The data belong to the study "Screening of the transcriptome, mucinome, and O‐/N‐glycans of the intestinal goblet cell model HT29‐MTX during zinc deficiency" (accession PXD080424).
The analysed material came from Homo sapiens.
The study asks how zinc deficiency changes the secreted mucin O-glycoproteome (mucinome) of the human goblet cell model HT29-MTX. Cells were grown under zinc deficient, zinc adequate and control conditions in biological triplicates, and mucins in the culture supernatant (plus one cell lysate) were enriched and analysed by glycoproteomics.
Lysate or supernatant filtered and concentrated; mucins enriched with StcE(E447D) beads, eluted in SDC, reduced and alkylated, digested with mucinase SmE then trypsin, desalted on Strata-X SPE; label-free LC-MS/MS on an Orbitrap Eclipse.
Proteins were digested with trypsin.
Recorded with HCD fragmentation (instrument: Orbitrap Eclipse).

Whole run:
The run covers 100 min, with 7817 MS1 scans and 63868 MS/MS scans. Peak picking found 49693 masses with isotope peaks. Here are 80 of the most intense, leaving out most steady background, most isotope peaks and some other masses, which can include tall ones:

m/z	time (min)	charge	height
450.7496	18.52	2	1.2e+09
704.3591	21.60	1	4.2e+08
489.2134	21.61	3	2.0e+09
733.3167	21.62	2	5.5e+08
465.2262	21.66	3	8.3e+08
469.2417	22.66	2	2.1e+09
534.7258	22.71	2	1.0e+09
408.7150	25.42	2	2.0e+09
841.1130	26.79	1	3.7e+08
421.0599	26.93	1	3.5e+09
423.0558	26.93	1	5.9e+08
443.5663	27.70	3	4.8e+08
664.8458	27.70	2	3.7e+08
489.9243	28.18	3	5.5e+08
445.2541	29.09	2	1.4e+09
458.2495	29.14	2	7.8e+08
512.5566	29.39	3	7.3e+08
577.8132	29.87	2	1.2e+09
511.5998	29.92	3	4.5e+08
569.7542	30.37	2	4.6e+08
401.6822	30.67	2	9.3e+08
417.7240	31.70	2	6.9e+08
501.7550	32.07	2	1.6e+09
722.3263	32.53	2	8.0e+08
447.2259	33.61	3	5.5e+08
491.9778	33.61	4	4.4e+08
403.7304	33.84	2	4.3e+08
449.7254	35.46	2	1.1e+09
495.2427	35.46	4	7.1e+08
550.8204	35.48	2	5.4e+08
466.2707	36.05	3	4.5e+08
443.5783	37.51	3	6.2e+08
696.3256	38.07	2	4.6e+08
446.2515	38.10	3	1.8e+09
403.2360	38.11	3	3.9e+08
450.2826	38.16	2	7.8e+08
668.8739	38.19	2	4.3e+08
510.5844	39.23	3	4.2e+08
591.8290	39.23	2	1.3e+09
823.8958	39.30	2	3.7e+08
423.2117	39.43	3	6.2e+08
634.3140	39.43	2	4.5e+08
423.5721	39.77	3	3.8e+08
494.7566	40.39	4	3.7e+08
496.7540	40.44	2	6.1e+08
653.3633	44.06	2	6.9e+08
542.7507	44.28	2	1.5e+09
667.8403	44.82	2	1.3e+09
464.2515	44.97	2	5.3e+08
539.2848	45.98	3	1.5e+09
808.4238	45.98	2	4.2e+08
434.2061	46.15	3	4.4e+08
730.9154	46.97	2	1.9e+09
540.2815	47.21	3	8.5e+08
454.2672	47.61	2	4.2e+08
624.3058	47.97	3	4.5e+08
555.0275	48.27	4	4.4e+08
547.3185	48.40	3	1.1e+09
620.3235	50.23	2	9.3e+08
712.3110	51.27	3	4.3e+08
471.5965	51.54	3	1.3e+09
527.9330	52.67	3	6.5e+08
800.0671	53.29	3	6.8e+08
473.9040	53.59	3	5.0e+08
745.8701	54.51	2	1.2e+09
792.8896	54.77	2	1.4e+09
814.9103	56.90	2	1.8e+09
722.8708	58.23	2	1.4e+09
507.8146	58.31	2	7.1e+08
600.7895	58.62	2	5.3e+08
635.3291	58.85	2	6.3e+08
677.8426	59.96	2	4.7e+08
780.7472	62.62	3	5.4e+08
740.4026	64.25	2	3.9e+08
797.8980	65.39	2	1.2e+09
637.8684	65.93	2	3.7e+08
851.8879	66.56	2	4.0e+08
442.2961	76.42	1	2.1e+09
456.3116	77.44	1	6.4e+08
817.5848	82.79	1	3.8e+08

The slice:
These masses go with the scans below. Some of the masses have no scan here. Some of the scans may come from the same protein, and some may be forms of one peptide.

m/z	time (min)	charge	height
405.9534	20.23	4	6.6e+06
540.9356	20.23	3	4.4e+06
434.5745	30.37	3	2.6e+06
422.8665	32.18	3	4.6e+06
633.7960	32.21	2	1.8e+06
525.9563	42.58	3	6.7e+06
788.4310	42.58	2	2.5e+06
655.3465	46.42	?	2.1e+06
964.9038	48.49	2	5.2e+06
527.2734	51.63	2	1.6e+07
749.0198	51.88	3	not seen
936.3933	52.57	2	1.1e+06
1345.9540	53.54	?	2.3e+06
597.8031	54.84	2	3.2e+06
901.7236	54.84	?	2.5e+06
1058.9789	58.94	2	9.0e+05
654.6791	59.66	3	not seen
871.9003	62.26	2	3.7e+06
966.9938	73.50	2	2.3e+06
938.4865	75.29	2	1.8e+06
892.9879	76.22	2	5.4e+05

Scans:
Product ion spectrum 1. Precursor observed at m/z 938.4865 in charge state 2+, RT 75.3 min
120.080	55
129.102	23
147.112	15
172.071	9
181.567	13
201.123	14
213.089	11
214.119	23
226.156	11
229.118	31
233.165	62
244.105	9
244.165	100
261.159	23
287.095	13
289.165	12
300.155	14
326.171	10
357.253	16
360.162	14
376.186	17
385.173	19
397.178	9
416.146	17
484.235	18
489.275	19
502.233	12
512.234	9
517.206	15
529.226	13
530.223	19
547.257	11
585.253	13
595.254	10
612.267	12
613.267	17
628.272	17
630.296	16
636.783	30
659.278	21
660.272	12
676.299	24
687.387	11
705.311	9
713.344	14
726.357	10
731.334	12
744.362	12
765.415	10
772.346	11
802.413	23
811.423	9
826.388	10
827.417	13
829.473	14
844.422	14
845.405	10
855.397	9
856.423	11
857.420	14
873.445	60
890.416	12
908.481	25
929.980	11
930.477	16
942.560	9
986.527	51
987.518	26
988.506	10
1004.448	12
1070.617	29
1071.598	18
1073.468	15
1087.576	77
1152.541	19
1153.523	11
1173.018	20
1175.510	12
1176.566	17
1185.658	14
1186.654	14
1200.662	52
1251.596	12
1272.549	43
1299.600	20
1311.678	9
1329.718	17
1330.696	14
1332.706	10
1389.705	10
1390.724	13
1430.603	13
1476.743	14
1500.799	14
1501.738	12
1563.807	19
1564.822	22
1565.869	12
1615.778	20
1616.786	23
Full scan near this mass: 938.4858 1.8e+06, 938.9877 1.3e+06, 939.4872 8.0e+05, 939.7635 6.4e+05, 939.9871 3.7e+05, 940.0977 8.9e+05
Proposed sequence: FLDGNELTLADCNLLPK, 99%
Fragment matches:
| m/z | ion |
|---|---|
| 147.112 | y1 |
| 244.165 | y2 |
| 357.253 | y3 |
| 687.387 | y6 |
| 802.413 | y7 |
| 873.445 | y8 |
| 986.527 | y9 |
| 1087.576 | y10 |
| 1200.662 | y11 |
| 1329.718 | y12 |
| 1500.799 | y14 |
| 1615.778 | y15 |
| 261.159 | b2 |
| 376.186 | b3 |
| 547.257 | b5 |
| 676.299 | b6 |
| 890.416 | b8 |
| 129.102 | y1-18 |
| 226.156 | y2-18 |
| 856.423 | y8-17 |
| 1311.678 | y12-18 |
| 530.223 | b5-17 |
| 659.278 | b6-17 |
| 772.346 | b7-17 |
| 233.165 | a2 |
| 929.980 | parent-17(2+) |
| 300.155 | internal-LAD |
| 120.080 | imm(F) |
| 930.477 | parent-17(2+) M+1 |
| 1616.786 | y15 M+1 |

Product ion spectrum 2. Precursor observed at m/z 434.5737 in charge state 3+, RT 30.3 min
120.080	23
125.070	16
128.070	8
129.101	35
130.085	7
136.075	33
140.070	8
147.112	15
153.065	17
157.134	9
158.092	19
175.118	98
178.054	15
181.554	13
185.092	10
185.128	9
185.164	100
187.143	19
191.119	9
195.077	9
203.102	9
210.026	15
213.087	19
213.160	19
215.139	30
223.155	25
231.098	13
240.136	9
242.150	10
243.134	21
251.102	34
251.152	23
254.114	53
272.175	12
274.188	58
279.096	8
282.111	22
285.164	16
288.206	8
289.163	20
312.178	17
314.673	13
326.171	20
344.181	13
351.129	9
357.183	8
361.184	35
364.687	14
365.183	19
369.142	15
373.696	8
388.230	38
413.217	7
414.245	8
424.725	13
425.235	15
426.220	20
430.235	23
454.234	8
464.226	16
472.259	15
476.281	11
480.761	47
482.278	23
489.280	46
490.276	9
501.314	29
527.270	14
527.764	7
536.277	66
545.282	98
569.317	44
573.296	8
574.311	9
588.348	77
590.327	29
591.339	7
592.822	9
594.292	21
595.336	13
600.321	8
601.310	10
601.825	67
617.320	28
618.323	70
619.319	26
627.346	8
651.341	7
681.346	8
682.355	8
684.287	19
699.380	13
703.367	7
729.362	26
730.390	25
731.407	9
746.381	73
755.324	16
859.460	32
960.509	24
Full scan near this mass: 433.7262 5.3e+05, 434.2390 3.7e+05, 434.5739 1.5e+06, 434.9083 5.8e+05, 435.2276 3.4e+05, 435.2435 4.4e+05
Proposed sequence: VLETLQEKGER, 99%
Fragment matches:
| m/z | ion |
|---|---|
| 175.118 | y1 |
| 361.184 | y3 |
| 489.280 | y4 |
| 618.323 | y5 |
| 746.381 | y6 |
| 373.696 | y6(2+) |
| 859.460 | y7 |
| 430.235 | y7(2+) |
| 960.509 | y8 |
| 480.761 | y8(2+) |
| 545.282 | y9(2+) |
| 601.825 | y10(2+) |
| 213.160 | b2 |
| 158.092 | y1-17 |
| 472.259 | y4-17 |
| 729.362 | y6-17 |
| 364.687 | y6-18(2+) |
| 365.183 | y6-17(2+) |
| 536.277 | y9-18(2+) |
| 592.822 | y10-18(2+) |
| 425.235 | b4-18 |
| 185.164 | a2 |
| 187.143 | internal-TL-28 |
| 203.102 | internal-ET-28 |
| 213.087 | internal-ET-18 |
| 215.139 | internal-TL |
| 231.098 | internal-ET |
| 242.150 | internal-LQ |
| 243.134 | internal-LE |
| 326.171 | internal-LET-18 |
| 344.181 | internal-LET |

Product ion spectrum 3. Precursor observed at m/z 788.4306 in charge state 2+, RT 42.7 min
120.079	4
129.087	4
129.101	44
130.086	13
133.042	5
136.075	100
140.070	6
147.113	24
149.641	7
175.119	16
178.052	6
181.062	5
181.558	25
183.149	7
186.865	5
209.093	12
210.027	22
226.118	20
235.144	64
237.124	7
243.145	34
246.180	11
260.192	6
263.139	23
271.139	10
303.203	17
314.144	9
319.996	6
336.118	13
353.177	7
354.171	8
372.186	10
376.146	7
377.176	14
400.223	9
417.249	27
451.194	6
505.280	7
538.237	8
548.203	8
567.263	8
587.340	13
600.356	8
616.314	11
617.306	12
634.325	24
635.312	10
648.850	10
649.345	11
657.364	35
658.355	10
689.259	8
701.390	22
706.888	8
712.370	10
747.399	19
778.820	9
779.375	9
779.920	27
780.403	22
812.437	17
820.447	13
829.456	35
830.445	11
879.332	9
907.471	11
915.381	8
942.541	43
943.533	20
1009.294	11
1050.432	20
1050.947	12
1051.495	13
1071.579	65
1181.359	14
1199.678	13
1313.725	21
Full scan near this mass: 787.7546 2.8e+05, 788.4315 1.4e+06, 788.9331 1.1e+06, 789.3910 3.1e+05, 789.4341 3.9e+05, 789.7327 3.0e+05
Proposed sequence: YVNKEIQNAVNGVK, 99%
Fragment matches:
| m/z | ion |
|---|---|
| 147.113 | y1 |
| 246.180 | y2 |
| 303.203 | y3 |
| 417.249 | y4 |
| 587.340 | y6 |
| 701.390 | y7 |
| 829.456 | y8 |
| 942.541 | y9 |
| 1071.579 | y10 |
| 1199.678 | y11 |
| 1313.725 | y12 |
| 657.364 | y12(2+) |
| 706.888 | y13(2+) |
| 263.139 | b2 |
| 377.176 | b3 |
| 505.280 | b4 |
| 634.325 | b5 |
| 747.399 | b6 |
| 129.101 | y1-18 |
| 130.086 | y1-17 |
| 400.223 | y4-17 |
| 812.437 | y8-17 |
| 648.850 | y12-17(2+) |
| 616.314 | b5-18 |
| 235.144 | a2 |
| 779.920 | parent-17(2+) |
| 243.145 | internal-NK |
| 271.139 | internal-VNG |
| 314.144 | internal-QNA |
| 372.186 | internal-NKE |
| 136.075 | imm(Y) |

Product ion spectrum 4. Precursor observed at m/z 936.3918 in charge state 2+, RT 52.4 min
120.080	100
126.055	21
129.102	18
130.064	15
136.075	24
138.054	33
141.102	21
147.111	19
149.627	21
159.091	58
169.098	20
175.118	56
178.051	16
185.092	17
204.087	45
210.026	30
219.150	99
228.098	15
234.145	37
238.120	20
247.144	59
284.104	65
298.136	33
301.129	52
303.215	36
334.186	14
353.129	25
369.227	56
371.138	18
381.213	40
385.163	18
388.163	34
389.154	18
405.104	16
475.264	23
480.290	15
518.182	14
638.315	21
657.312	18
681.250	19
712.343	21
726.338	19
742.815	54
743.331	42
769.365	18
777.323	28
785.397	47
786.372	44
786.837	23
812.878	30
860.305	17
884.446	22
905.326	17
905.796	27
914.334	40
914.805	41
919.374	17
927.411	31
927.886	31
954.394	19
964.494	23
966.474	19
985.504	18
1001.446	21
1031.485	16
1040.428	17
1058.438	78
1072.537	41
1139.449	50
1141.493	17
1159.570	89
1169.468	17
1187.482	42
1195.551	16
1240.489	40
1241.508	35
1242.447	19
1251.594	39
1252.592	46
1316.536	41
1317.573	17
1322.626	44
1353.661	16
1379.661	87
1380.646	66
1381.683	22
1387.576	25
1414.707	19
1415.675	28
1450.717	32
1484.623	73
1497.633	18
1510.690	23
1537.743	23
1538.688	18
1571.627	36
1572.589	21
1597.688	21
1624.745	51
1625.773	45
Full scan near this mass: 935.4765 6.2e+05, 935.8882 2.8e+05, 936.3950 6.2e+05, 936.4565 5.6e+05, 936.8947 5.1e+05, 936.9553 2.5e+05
Proposed sequence: WNSPAEEGSSDCEVFSK, 99%
Fragment matches:
| m/z | ion |
|---|---|
| 147.111 | y1 |
| 234.145 | y2 |
| 381.213 | y3 |
| 480.290 | y4 |
| 712.343 | y6 |
| 1058.438 | y10 |
| 1187.482 | y11 |
| 1316.536 | y12 |
| 1387.576 | y13 |
| 1484.623 | y14 |
| 742.815 | y14(2+) |
| 1571.627 | y15 |
| 301.129 | b2 |
| 388.163 | b3 |
| 129.102 | y1-18 |
| 1040.428 | y10-18 |
| 1169.468 | y11-18 |
| 777.323 | y15-18(2+) |
| 284.104 | b2-17 |
| 371.138 | b3-17 |
| 927.886 | parent-17(2+) |
| 120.080 | imm(F) |
| 159.091 | imm(W) |

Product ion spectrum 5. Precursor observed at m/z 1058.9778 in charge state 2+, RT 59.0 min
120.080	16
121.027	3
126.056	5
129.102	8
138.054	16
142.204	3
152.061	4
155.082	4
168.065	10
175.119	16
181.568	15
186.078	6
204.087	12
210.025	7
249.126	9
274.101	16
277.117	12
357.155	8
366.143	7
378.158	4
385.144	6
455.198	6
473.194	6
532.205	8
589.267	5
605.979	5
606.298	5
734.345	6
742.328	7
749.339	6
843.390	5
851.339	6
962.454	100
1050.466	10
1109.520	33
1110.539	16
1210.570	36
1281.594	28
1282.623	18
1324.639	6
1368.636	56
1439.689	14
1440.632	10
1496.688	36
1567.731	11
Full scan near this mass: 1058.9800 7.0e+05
Proposed sequence: FETGDAGASATFPMQC[Carbamidomethyl]SALR, 99%
Fragment matches:
| m/z | ion |
|---|---|
| 175.119 | y1 |
| 606.298 | y5 |
| 962.454 | y8 |
| 1109.520 | y9 |
| 1210.570 | y10 |
| 1281.594 | y11 |
| 1368.636 | y12 |
| 1439.689 | y13 |
| 1496.688 | y14 |
| 1567.731 | y15 |
| 277.117 | b2 |
| 589.267 | y5-17 |
| 532.205 | b5-18 |
| 249.126 | a2 |
| 1050.466 | parent-17(2+) |
| 274.101 | internal-TGD |
| 357.155 | internal-PMQ |
| 120.080 | imm(F) |

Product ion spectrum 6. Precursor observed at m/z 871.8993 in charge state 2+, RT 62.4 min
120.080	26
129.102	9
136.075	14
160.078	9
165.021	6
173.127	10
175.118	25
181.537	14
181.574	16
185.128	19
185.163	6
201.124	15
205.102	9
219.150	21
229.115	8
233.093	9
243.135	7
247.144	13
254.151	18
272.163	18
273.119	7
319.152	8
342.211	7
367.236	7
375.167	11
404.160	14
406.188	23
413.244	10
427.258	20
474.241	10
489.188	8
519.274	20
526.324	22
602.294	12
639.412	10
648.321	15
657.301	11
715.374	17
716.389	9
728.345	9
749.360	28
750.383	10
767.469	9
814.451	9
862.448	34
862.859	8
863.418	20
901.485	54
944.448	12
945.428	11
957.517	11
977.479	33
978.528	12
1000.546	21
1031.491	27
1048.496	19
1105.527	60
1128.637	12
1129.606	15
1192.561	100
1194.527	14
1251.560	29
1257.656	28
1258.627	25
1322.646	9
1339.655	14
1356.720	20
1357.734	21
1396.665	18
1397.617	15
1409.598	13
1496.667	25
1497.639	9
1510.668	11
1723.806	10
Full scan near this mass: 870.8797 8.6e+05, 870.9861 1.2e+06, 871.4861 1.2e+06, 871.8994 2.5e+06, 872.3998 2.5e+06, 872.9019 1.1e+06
Proposed sequence: MTNGFSGADLTEICQR, 99%
Fragment matches:
| m/z | ion |
|---|---|
| 175.118 | y1 |
| 406.188 | y3 |
| 519.274 | y4 |
| 648.321 | y5 |
| 749.360 | y6 |
| 862.448 | y7 |
| 977.479 | y8 |
| 1048.496 | y9 |
| 1105.527 | y10 |
| 1192.561 | y11 |
| 1339.655 | y12 |
| 1396.665 | y13 |
| 1510.668 | y14 |
| 233.093 | b2 |
| 404.160 | b4 |
| 1031.491 | y9-17 |
| 205.102 | a2 |
| 273.119 | internal-TNG |
| 120.080 | imm(F) |

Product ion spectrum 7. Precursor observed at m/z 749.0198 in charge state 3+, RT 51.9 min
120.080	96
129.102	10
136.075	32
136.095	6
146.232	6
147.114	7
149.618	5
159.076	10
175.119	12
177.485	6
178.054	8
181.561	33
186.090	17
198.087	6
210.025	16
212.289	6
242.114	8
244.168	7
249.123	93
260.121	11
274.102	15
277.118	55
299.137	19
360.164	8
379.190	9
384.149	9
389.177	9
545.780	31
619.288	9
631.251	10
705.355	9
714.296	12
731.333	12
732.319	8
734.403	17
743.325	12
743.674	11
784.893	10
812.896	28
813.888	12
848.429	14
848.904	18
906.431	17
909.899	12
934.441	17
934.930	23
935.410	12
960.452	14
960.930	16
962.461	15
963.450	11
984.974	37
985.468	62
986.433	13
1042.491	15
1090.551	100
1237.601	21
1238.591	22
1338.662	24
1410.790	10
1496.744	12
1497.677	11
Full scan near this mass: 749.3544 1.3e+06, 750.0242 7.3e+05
Compared with scan 5, the neutral mass is about 128.10 Da heavier. Recurring here: scan 5's b2. Moved by the same mass: that scan's y5 to 734.403 (y6 here), y8 to 1090.551 (y9 here), y9 to 1237.601 (y10 here), y10 to 1338.662 (y11 here), y12 to 1496.744 (y13 here).
Proposed sequence: FETGDAGASATFPMQC[Carbamidomethyl]SALRK, 99%
Fragment matches:
| m/z | ion |
|---|---|
| 147.114 | y1 |
| 244.168 | y4(2+) |
| 734.403 | y6 |
| 1090.551 | y9 |
| 545.780 | y9(2+) |
| 1237.601 | y10 |
| 1338.662 | y11 |
| 705.355 | y12(2+) |
| 1496.744 | y13 |
| 812.896 | y15(2+) |
| 848.429 | y16(2+) |
| 934.441 | y18(2+) |
| 984.974 | y19(2+) |
| 277.118 | b2 |
| 129.102 | y1-18 |
| 249.123 | a2 |
| 159.076 | internal-TG |
| 274.102 | internal-TGD |
| 120.080 | imm(F) |
| 985.468 | y19(2+) M+1 |

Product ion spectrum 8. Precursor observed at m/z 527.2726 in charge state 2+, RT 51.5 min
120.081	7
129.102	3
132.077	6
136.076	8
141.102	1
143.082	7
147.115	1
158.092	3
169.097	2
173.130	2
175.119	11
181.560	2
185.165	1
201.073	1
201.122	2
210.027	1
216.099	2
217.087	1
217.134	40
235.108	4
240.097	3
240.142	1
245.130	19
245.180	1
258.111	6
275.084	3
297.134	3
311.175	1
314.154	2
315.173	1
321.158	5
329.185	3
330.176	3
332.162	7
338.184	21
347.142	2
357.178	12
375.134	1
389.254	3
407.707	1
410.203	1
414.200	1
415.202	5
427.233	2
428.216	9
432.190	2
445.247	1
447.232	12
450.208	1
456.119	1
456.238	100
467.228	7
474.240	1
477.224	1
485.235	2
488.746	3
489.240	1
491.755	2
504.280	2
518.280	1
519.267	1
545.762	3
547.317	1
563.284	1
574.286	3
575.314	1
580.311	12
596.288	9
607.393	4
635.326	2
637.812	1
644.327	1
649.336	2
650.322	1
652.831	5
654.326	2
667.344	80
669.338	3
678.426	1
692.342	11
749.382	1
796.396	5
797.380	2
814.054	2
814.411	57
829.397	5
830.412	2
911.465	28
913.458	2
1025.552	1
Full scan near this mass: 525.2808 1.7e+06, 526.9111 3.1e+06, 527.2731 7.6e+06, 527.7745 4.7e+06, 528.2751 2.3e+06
Proposed sequence: AAPFSLEYR, 99%
Fragment matches:
| m/z | ion |
|---|---|
| 175.119 | y1 |
| 338.184 | y2 |
| 467.228 | y3 |
| 580.311 | y4 |
| 667.344 | y5 |
| 814.411 | y6 |
| 407.707 | y6(2+) |
| 911.465 | y7 |
| 456.238 | y7(2+) |
| 491.755 | y8(2+) |
| 143.082 | b2 |
| 474.240 | b5 |
| 158.092 | y1-17 |
| 321.158 | y2-17 |
| 563.284 | y4-17 |
| 649.336 | y5-18 |
| 650.322 | y5-17 |
| 796.396 | y6-18 |
| 797.380 | y6-17 |
| 447.232 | y7-18(2+) |
| 141.102 | internal-AP-28 |
| 169.097 | internal-AP |
| 173.130 | internal-SL-28 |
| 201.122 | internal-SL |
| 217.134 | internal-PF-28 |
| 235.108 | internal-FS |
| 245.130 | internal-PF |
| 314.154 | internal-PFS-18 |
| 332.162 | internal-PFS |
| 445.247 | internal-PFSL |
| 574.286 | internal-PFSLE |
| 120.081 | imm(F) |
| 136.076 | imm(Y) |

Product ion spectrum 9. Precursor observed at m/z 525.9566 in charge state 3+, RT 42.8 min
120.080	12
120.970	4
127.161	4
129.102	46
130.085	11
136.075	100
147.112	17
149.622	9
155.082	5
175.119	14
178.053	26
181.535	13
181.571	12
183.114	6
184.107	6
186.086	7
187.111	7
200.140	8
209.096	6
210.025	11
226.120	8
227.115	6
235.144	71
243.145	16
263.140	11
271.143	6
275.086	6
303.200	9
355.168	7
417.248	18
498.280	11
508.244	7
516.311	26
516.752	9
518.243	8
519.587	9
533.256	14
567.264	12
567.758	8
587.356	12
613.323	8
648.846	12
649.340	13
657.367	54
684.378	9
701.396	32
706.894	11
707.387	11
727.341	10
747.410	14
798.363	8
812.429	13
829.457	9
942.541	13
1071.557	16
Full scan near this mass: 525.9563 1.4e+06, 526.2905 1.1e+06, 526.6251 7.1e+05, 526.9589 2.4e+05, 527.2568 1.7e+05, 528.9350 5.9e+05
Same neutral mass as scan 3, at another charge and at about the same time. Shared peaks include scan 3's y1, y3, y4, y7, y8, y9, y12(2+) and y13(2+).
Proposed sequence: YVNKEIQNAVNGVK, 99%
Fragment matches:
| m/z | ion |
|---|---|
| 147.112 | y1 |
| 303.200 | y3 |
| 417.248 | y4 |
| 516.311 | y5 |
| 587.356 | y6 |
| 701.396 | y7 |
| 829.457 | y8 |
| 942.541 | y9 |
| 657.367 | y12(2+) |
| 706.894 | y13(2+) |
| 263.140 | b2 |
| 747.410 | b6 |
| 129.102 | y1-18 |
| 130.085 | y1-17 |
| 684.378 | y7-17 |
| 812.429 | y8-17 |
| 648.846 | y12-17(2+) |
| 235.144 | a2 |
| 243.145 | internal-NK |
| 271.143 | internal-VNG |
| 136.075 | imm(Y) |

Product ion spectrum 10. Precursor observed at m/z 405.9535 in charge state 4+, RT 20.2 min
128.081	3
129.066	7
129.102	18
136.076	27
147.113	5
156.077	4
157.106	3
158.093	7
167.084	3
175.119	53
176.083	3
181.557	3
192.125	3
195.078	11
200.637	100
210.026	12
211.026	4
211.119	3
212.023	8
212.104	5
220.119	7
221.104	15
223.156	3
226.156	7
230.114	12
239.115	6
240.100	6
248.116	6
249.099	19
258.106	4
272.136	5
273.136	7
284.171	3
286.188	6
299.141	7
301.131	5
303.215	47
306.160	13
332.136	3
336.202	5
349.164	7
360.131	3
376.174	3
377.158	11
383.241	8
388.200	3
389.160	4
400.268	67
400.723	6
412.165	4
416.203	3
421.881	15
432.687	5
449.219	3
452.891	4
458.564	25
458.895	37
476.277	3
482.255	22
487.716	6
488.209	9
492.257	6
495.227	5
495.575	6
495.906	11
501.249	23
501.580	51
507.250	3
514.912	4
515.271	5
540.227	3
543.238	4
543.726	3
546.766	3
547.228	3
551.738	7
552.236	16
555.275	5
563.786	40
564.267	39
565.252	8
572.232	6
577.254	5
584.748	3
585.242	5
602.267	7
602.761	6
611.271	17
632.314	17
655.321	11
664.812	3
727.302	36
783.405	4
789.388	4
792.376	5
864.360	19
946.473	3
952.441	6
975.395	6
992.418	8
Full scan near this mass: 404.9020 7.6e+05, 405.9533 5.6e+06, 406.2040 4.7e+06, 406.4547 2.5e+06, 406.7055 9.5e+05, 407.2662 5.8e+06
Proposed sequence: TQQHYYERDPKR, 99%
Fragment matches:
| m/z | ion |
|---|---|
| 175.119 | y1 |
| 303.215 | y2 |
| 400.268 | y3 |
| 200.637 | y3(2+) |
| 336.202 | y5(2+) |
| 400.723 | y6(2+) |
| 482.255 | y7(2+) |
| 563.786 | y8(2+) |
| 632.314 | y9(2+) |
| 421.881 | y9(3+) |
| 507.250 | y11(3+) |
| 230.114 | b2 |
| 495.227 | b4 |
| 611.271 | b9(2+) |
| 158.093 | y1-17 |
| 286.188 | y2-17 |
| 383.241 | y3-17 |
| 192.125 | y3-17(2+) |
| 783.405 | y6-17 |
| 946.473 | y7-17 |
| 555.275 | y8-17(2+) |
| 212.104 | b2-18 |
| 239.115 | b4-18(2+) |
| 602.267 | b9-18(2+) |
| 602.761 | b9-17(2+) |
| 226.156 | internal-PK |
| 272.136 | internal-RD |
| 273.136 | internal-HY-28 |
| 301.131 | internal-HY |
| 136.076 | imm(Y) |

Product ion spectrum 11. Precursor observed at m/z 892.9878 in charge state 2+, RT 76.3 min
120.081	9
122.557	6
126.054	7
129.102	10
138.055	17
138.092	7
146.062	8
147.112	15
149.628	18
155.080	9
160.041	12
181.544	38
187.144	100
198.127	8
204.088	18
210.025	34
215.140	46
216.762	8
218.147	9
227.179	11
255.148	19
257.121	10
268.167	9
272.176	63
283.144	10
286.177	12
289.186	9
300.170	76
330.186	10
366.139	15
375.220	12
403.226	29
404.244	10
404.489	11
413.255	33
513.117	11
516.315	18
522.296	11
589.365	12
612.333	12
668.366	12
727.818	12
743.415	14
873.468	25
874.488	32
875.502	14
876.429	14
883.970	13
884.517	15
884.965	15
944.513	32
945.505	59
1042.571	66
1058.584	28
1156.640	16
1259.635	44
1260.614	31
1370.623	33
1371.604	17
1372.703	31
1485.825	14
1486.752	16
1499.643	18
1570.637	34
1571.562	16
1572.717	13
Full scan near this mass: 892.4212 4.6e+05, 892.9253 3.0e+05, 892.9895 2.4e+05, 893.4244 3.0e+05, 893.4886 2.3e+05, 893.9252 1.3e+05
Proposed sequence: WLLLCNPGLADTIVEK, 99%
Fragment matches:
| m/z | ion |
|---|---|
| 147.112 | y1 |
| 375.220 | y3 |
| 589.365 | y5 |
| 1042.571 | y10 |
| 1156.640 | y11 |
| 1259.635 | y12 |
| 1372.703 | y13 |
| 1485.825 | y14 |
| 743.415 | y14(2+) |
| 300.170 | b2 |
| 413.255 | b3 |
| 129.102 | y1-18 |
| 272.176 | a2 |
| 883.970 | parent-18(2+) |
| 268.167 | internal-PGL |
| 330.186 | internal-LLC |

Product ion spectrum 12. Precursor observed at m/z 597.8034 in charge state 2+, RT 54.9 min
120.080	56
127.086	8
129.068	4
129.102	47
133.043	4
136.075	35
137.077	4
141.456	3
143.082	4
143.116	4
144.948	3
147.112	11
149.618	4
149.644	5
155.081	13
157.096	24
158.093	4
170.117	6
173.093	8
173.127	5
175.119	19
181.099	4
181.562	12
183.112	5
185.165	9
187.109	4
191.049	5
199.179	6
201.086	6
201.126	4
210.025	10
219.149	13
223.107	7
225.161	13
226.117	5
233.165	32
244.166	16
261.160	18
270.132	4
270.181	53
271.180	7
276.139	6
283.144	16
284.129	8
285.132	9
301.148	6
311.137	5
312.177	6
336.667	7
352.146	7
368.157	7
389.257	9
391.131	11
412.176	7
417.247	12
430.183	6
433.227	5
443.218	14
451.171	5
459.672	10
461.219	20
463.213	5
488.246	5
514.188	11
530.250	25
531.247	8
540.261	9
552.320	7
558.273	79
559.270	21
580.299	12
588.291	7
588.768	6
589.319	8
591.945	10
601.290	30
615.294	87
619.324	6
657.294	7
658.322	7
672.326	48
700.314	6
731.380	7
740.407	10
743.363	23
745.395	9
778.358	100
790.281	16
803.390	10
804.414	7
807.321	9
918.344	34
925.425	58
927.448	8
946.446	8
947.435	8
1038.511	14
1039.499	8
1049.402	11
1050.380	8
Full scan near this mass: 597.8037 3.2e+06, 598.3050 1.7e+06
Proposed sequence: GVLFYGPPGCGK, 99%
Fragment matches:
| m/z | ion |
|---|---|
| 147.112 | y1 |
| 461.219 | y5 |
| 558.273 | y6 |
| 615.294 | y7 |
| 778.358 | y8 |
| 925.425 | y9 |
| 463.213 | y9(2+) |
| 1038.511 | y10 |
| 157.096 | b2 |
| 270.181 | b3 |
| 417.247 | b4 |
| 187.109 | y2-17 |
| 619.324 | b6-18 |
| 129.102 | a2 |
| 389.257 | a4 |
| 127.086 | internal-GP-28 |
| 155.081 | internal-GP |
| 233.165 | internal-LF-28 |
| 261.160 | internal-LF |
| 283.144 | internal-FY-28 |
| 311.137 | internal-FY |
| 120.080 | imm(F) |
| 136.075 | imm(Y) |
| 137.077 | imm(Y) M+1 |

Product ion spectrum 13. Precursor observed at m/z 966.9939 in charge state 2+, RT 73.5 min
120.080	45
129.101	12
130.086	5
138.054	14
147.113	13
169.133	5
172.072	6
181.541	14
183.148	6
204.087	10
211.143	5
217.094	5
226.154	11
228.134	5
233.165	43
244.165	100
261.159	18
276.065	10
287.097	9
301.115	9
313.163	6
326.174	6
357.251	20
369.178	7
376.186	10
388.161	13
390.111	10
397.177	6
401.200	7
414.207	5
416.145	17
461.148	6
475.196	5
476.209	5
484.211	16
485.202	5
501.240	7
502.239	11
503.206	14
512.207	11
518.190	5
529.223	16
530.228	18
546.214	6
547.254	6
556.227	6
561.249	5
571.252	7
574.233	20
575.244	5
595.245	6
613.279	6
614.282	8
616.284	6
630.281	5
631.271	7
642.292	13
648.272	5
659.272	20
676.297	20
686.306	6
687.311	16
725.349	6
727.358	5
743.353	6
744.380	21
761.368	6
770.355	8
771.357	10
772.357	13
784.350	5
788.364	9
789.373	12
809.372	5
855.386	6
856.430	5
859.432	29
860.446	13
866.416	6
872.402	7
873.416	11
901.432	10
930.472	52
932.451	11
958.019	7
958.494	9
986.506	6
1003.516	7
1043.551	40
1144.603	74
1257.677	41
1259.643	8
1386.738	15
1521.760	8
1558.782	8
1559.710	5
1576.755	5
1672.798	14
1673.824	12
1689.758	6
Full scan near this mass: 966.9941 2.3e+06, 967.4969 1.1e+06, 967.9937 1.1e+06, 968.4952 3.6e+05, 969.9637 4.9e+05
Compared with scan 1, this peptide measures about 57.01 Da heavier. The peaks in common include scan 1's b2, b3, b5, b6, y1, y2 and y3. Shifted by that mass: that scan's y7 to 859.432, y8 to 930.472, y9 to 1043.551, y10 to 1144.603, y11 to 1257.677.
Proposed sequence: FLDGNELTLADC[Carbamidomethyl]NLLPK, 99%
Fragment matches:
| m/z | ion |
|---|---|
| 147.113 | y1 |
| 244.165 | y2 |
| 357.251 | y3 |
| 859.432 | y7 |
| 930.472 | y8 |
| 1043.551 | y9 |
| 1144.603 | y10 |
| 1257.677 | y11 |
| 1386.738 | y12 |
| 1672.798 | y15 |
| 261.159 | b2 |
| 376.186 | b3 |
| 547.254 | b5 |
| 676.297 | b6 |
| 789.373 | b7 |
| 1003.516 | b9 |
| 1576.755 | b14 |
| 129.101 | y1-18 |
| 130.086 | y1-17 |
| 226.154 | y2-18 |
| 530.228 | b5-17 |
| 659.272 | b6-17 |
| 771.357 | b7-18 |
| 772.357 | b7-17 |
| 872.402 | b8-18 |
| 873.416 | b8-17 |
| 1559.710 | b14-17 |
| 233.165 | a2 |
| 958.494 | parent-17(2+) |
| 172.072 | internal-GN |
| 183.148 | internal-LP-28 |
| 211.143 | internal-LP |
| 228.134 | internal-NL |
| 276.065 | internal-DC[Carbamidomethyl] |
| 287.097 | internal-DGN |
| 301.115 | internal-GNE |
| 390.111 | internal-DC[Carbamidomethyl]N |
| 401.200 | internal-TLAD |
| 461.148 | internal-ADC[Carbamidomethyl]N |
| 120.080 | imm(F) |

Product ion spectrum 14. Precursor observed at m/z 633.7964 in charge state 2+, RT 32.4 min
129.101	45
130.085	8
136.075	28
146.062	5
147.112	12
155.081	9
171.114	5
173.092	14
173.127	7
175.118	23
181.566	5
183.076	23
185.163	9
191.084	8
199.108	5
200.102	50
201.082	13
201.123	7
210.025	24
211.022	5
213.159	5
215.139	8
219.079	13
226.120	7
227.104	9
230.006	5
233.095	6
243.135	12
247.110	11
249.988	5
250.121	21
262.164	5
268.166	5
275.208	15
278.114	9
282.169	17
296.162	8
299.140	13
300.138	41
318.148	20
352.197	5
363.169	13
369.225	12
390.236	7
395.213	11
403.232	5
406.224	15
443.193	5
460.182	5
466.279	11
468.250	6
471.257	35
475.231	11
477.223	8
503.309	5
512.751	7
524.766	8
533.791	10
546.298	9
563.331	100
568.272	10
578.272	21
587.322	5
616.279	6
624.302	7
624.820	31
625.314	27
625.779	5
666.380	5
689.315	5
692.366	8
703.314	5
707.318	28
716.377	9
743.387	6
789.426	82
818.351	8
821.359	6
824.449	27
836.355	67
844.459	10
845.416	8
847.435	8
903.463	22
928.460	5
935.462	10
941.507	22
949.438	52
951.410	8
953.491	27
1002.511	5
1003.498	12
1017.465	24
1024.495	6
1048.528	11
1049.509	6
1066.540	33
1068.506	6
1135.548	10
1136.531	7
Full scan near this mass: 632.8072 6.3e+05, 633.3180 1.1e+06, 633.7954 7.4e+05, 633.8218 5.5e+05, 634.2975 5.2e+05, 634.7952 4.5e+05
Proposed sequence: MSVIEEGDCKR, 99%
Fragment matches:
| m/z | ion |
|---|---|
| 175.118 | y1 |
| 406.224 | y3 |
| 578.272 | y5 |
| 707.318 | y6 |
| 836.355 | y7 |
| 949.438 | y8 |
| 475.231 | y8(2+) |
| 1048.528 | y9 |
| 524.766 | y9(2+) |
| 1135.548 | y10 |
| 568.272 | y10(2+) |
| 219.079 | b2 |
| 318.148 | b3 |
| 689.315 | b6 |
| 818.351 | y7-18 |
| 300.138 | b3-18 |
| 191.084 | a2 |

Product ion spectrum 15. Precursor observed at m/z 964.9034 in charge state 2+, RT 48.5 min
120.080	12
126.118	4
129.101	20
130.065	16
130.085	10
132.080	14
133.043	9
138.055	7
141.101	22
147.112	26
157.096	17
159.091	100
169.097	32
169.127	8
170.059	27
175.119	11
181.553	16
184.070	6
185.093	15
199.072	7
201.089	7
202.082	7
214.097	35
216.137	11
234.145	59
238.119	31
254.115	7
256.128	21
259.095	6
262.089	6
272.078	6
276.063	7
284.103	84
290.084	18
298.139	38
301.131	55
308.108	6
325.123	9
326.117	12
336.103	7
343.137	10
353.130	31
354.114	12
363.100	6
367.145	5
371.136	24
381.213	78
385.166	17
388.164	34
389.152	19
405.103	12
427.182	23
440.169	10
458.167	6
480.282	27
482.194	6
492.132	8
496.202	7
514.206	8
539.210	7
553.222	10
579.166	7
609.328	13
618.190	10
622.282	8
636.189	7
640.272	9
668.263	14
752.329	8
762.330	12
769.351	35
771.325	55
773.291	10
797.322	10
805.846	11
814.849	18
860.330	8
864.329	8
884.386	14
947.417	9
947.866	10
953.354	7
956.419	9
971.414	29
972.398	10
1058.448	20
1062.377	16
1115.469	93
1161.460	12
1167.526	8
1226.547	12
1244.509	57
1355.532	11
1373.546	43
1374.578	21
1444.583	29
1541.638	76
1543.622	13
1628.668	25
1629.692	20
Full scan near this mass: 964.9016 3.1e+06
Compared with scan 4, the neutral mass is about 57.02 Da heavier. Shared peaks include that scan's b2, b3, y1, y2, y3 and y4. Moved by the same mass: scan 4's y6 to 769.351, y10 to 1115.469, y11 to 1244.509, y12 to 1373.546, y13 to 1444.583.
Proposed sequence: WNSPAEEGSSDC[Carbamidomethyl]EVFSK, 99%
Fragment matches:
| m/z | ion |
|---|---|
| 147.112 | y1 |
| 234.145 | y2 |
| 381.213 | y3 |
| 480.282 | y4 |
| 609.328 | y5 |
| 769.351 | y6 |
| 884.386 | y7 |
| 971.414 | y8 |
| 1058.448 | y9 |
| 1115.469 | y10 |
| 1244.509 | y11 |
| 1373.546 | y12 |
| 1444.583 | y13 |
| 1541.638 | y14 |
| 771.325 | y14(2+) |
| 1628.668 | y15 |
| 814.849 | y15(2+) |
| 301.131 | b2 |
| 388.164 | b3 |
| 129.101 | y1-18 |
| 130.085 | y1-17 |
| 216.137 | y2-18 |
| 752.329 | y6-17 |
| 1355.532 | y12-18 |
| 762.330 | y14-18(2+) |
| 805.846 | y15-18(2+) |
| 284.103 | b2-17 |
| 371.136 | b3-17 |
| 668.263 | b6-17 |
| 797.322 | b7-17 |
| 141.101 | internal-PA-28 |
| 157.096 | internal-SP-28 |
| 169.097 | internal-PA |
| 184.070 | internal-NS-18 |
| 185.093 | internal-SP |
| 202.082 | internal-NS |
| 238.119 | internal-SPA-18 |
| 256.128 | internal-SPA |
| 259.095 | internal-EE |
| 276.063 | internal-DC[Carbamidomethyl] |
| 298.139 | internal-PAE |
| 363.100 | internal-SDC[Carbamidomethyl] |
| 389.152 | internal-C[Carbamidomethyl]EV |
| 427.182 | internal-PAEE |
| 120.080 | imm(F) |
| 133.043 | imm(C(cam)) |
| 159.091 | imm(W) |

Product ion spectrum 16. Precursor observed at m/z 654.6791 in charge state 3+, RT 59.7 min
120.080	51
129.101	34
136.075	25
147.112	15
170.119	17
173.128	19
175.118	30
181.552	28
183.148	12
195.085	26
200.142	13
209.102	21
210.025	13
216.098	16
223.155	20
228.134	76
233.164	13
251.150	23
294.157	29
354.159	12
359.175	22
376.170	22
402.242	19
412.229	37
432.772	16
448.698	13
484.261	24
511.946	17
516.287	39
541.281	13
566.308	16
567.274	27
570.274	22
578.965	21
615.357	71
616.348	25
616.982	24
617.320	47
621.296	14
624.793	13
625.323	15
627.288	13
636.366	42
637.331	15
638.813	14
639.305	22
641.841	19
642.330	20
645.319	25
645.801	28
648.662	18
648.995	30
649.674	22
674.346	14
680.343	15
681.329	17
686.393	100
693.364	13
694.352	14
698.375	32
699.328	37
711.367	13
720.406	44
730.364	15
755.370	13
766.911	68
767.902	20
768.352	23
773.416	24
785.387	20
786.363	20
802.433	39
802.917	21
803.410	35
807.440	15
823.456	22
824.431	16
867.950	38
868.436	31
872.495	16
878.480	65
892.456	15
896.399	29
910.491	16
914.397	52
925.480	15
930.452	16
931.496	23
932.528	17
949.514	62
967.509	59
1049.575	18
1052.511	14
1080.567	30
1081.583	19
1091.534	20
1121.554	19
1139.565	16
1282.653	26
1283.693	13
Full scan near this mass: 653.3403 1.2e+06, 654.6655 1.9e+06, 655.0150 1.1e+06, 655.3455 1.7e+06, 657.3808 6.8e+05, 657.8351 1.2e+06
Proposed sequence: INMAHLCVIGSHAVNGVAR, 99%
Fragment matches:
| m/z | ion |
|---|---|
| 175.118 | y1 |
| 402.242 | y4 |
| 516.287 | y5 |
| 615.357 | y6 |
| 686.393 | y7 |
| 823.456 | y8 |
| 412.229 | y8(2+) |
| 910.491 | y9 |
| 967.509 | y10 |
| 484.261 | y10(2+) |
| 1282.653 | y13 |
| 641.841 | y13(2+) |
| 698.375 | y14(2+) |
| 766.911 | y15(2+) |
| 802.433 | y16(2+) |
| 867.950 | y17(2+) |
| 578.965 | y17(3+) |
| 616.982 | y18(3+) |
| 228.134 | b2 |
| 359.175 | b3 |
| 567.274 | b5 |
| 680.343 | b6 |
| 1139.565 | b11 |
| 638.813 | b12(2+) |
| 674.346 | b13(2+) |
| 949.514 | y10-18 |
| 1121.554 | b11-18 |
| 200.142 | a2 |
| 648.662 | parent-18(3+) |
| 648.995 | parent-17(3+) |
| 354.159 | internal-HLC |
| 617.320 | y18(3+) M+1 |

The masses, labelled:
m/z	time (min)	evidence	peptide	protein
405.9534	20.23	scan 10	TQQHYYERDPKR	PYGB
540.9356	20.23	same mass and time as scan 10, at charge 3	TQQHYYERDPKR	PYGB
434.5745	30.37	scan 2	VLETLQEKGER	GCLC
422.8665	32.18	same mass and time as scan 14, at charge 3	MSVIEEGDCKR	PYGB
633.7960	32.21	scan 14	MSVIEEGDCKR	PYGB
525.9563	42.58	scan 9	YVNKEIQNAVNGVK	CLU
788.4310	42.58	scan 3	YVNKEIQNAVNGVK	CLU
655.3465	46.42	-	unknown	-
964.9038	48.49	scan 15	WNSPAEEGSSDC[Carbamidomethyl]EVFSK	HSPA4
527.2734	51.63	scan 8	AAPFSLEYR	PPA1
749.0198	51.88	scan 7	FETGDAGASATFPMQC[Carbamidomethyl]SALRK	EIF5A (or a close relative)
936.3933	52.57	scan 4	WNSPAEEGSSDCEVFSK	HSPA4
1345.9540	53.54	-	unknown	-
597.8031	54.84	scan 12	GVLFYGPPGCGK	VCP
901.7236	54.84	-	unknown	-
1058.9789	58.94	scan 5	FETGDAGASATFPMQC[Carbamidomethyl]SALR	EIF5A (or a close relative)
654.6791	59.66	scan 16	INMAHLCVIGSHAVNGVAR	PYGB
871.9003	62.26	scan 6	MTNGFSGADLTEICQR	VCP
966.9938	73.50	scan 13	FLDGNELTLADC[Carbamidomethyl]NLLPK	CLIC1
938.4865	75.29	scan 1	FLDGNELTLADCNLLPK	CLIC1
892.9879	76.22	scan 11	WLLLCNPGLADTIVEK	PYGB

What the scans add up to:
- Scans 5 and 7: 2 peptides of Eukaryotic translation initiation factor 5A-1 (EIF5A, P63241). These scans cover residues 7-27 of its 154 residues. Each could also come from a close relative.
- Scans 6 and 12: 2 peptides of Transitional endoplasmic reticulum ATPase (VCP, P55072). These scans cover residues 513-524 and 678-693 of its 806 residues.
- Scans 10, 11, 14 and 16: 4 peptides of Glycogen phosphorylase, brain form (PYGB, P11216). These scans cover residues 71-82, 429-458 and 492-507 of its 843 residues.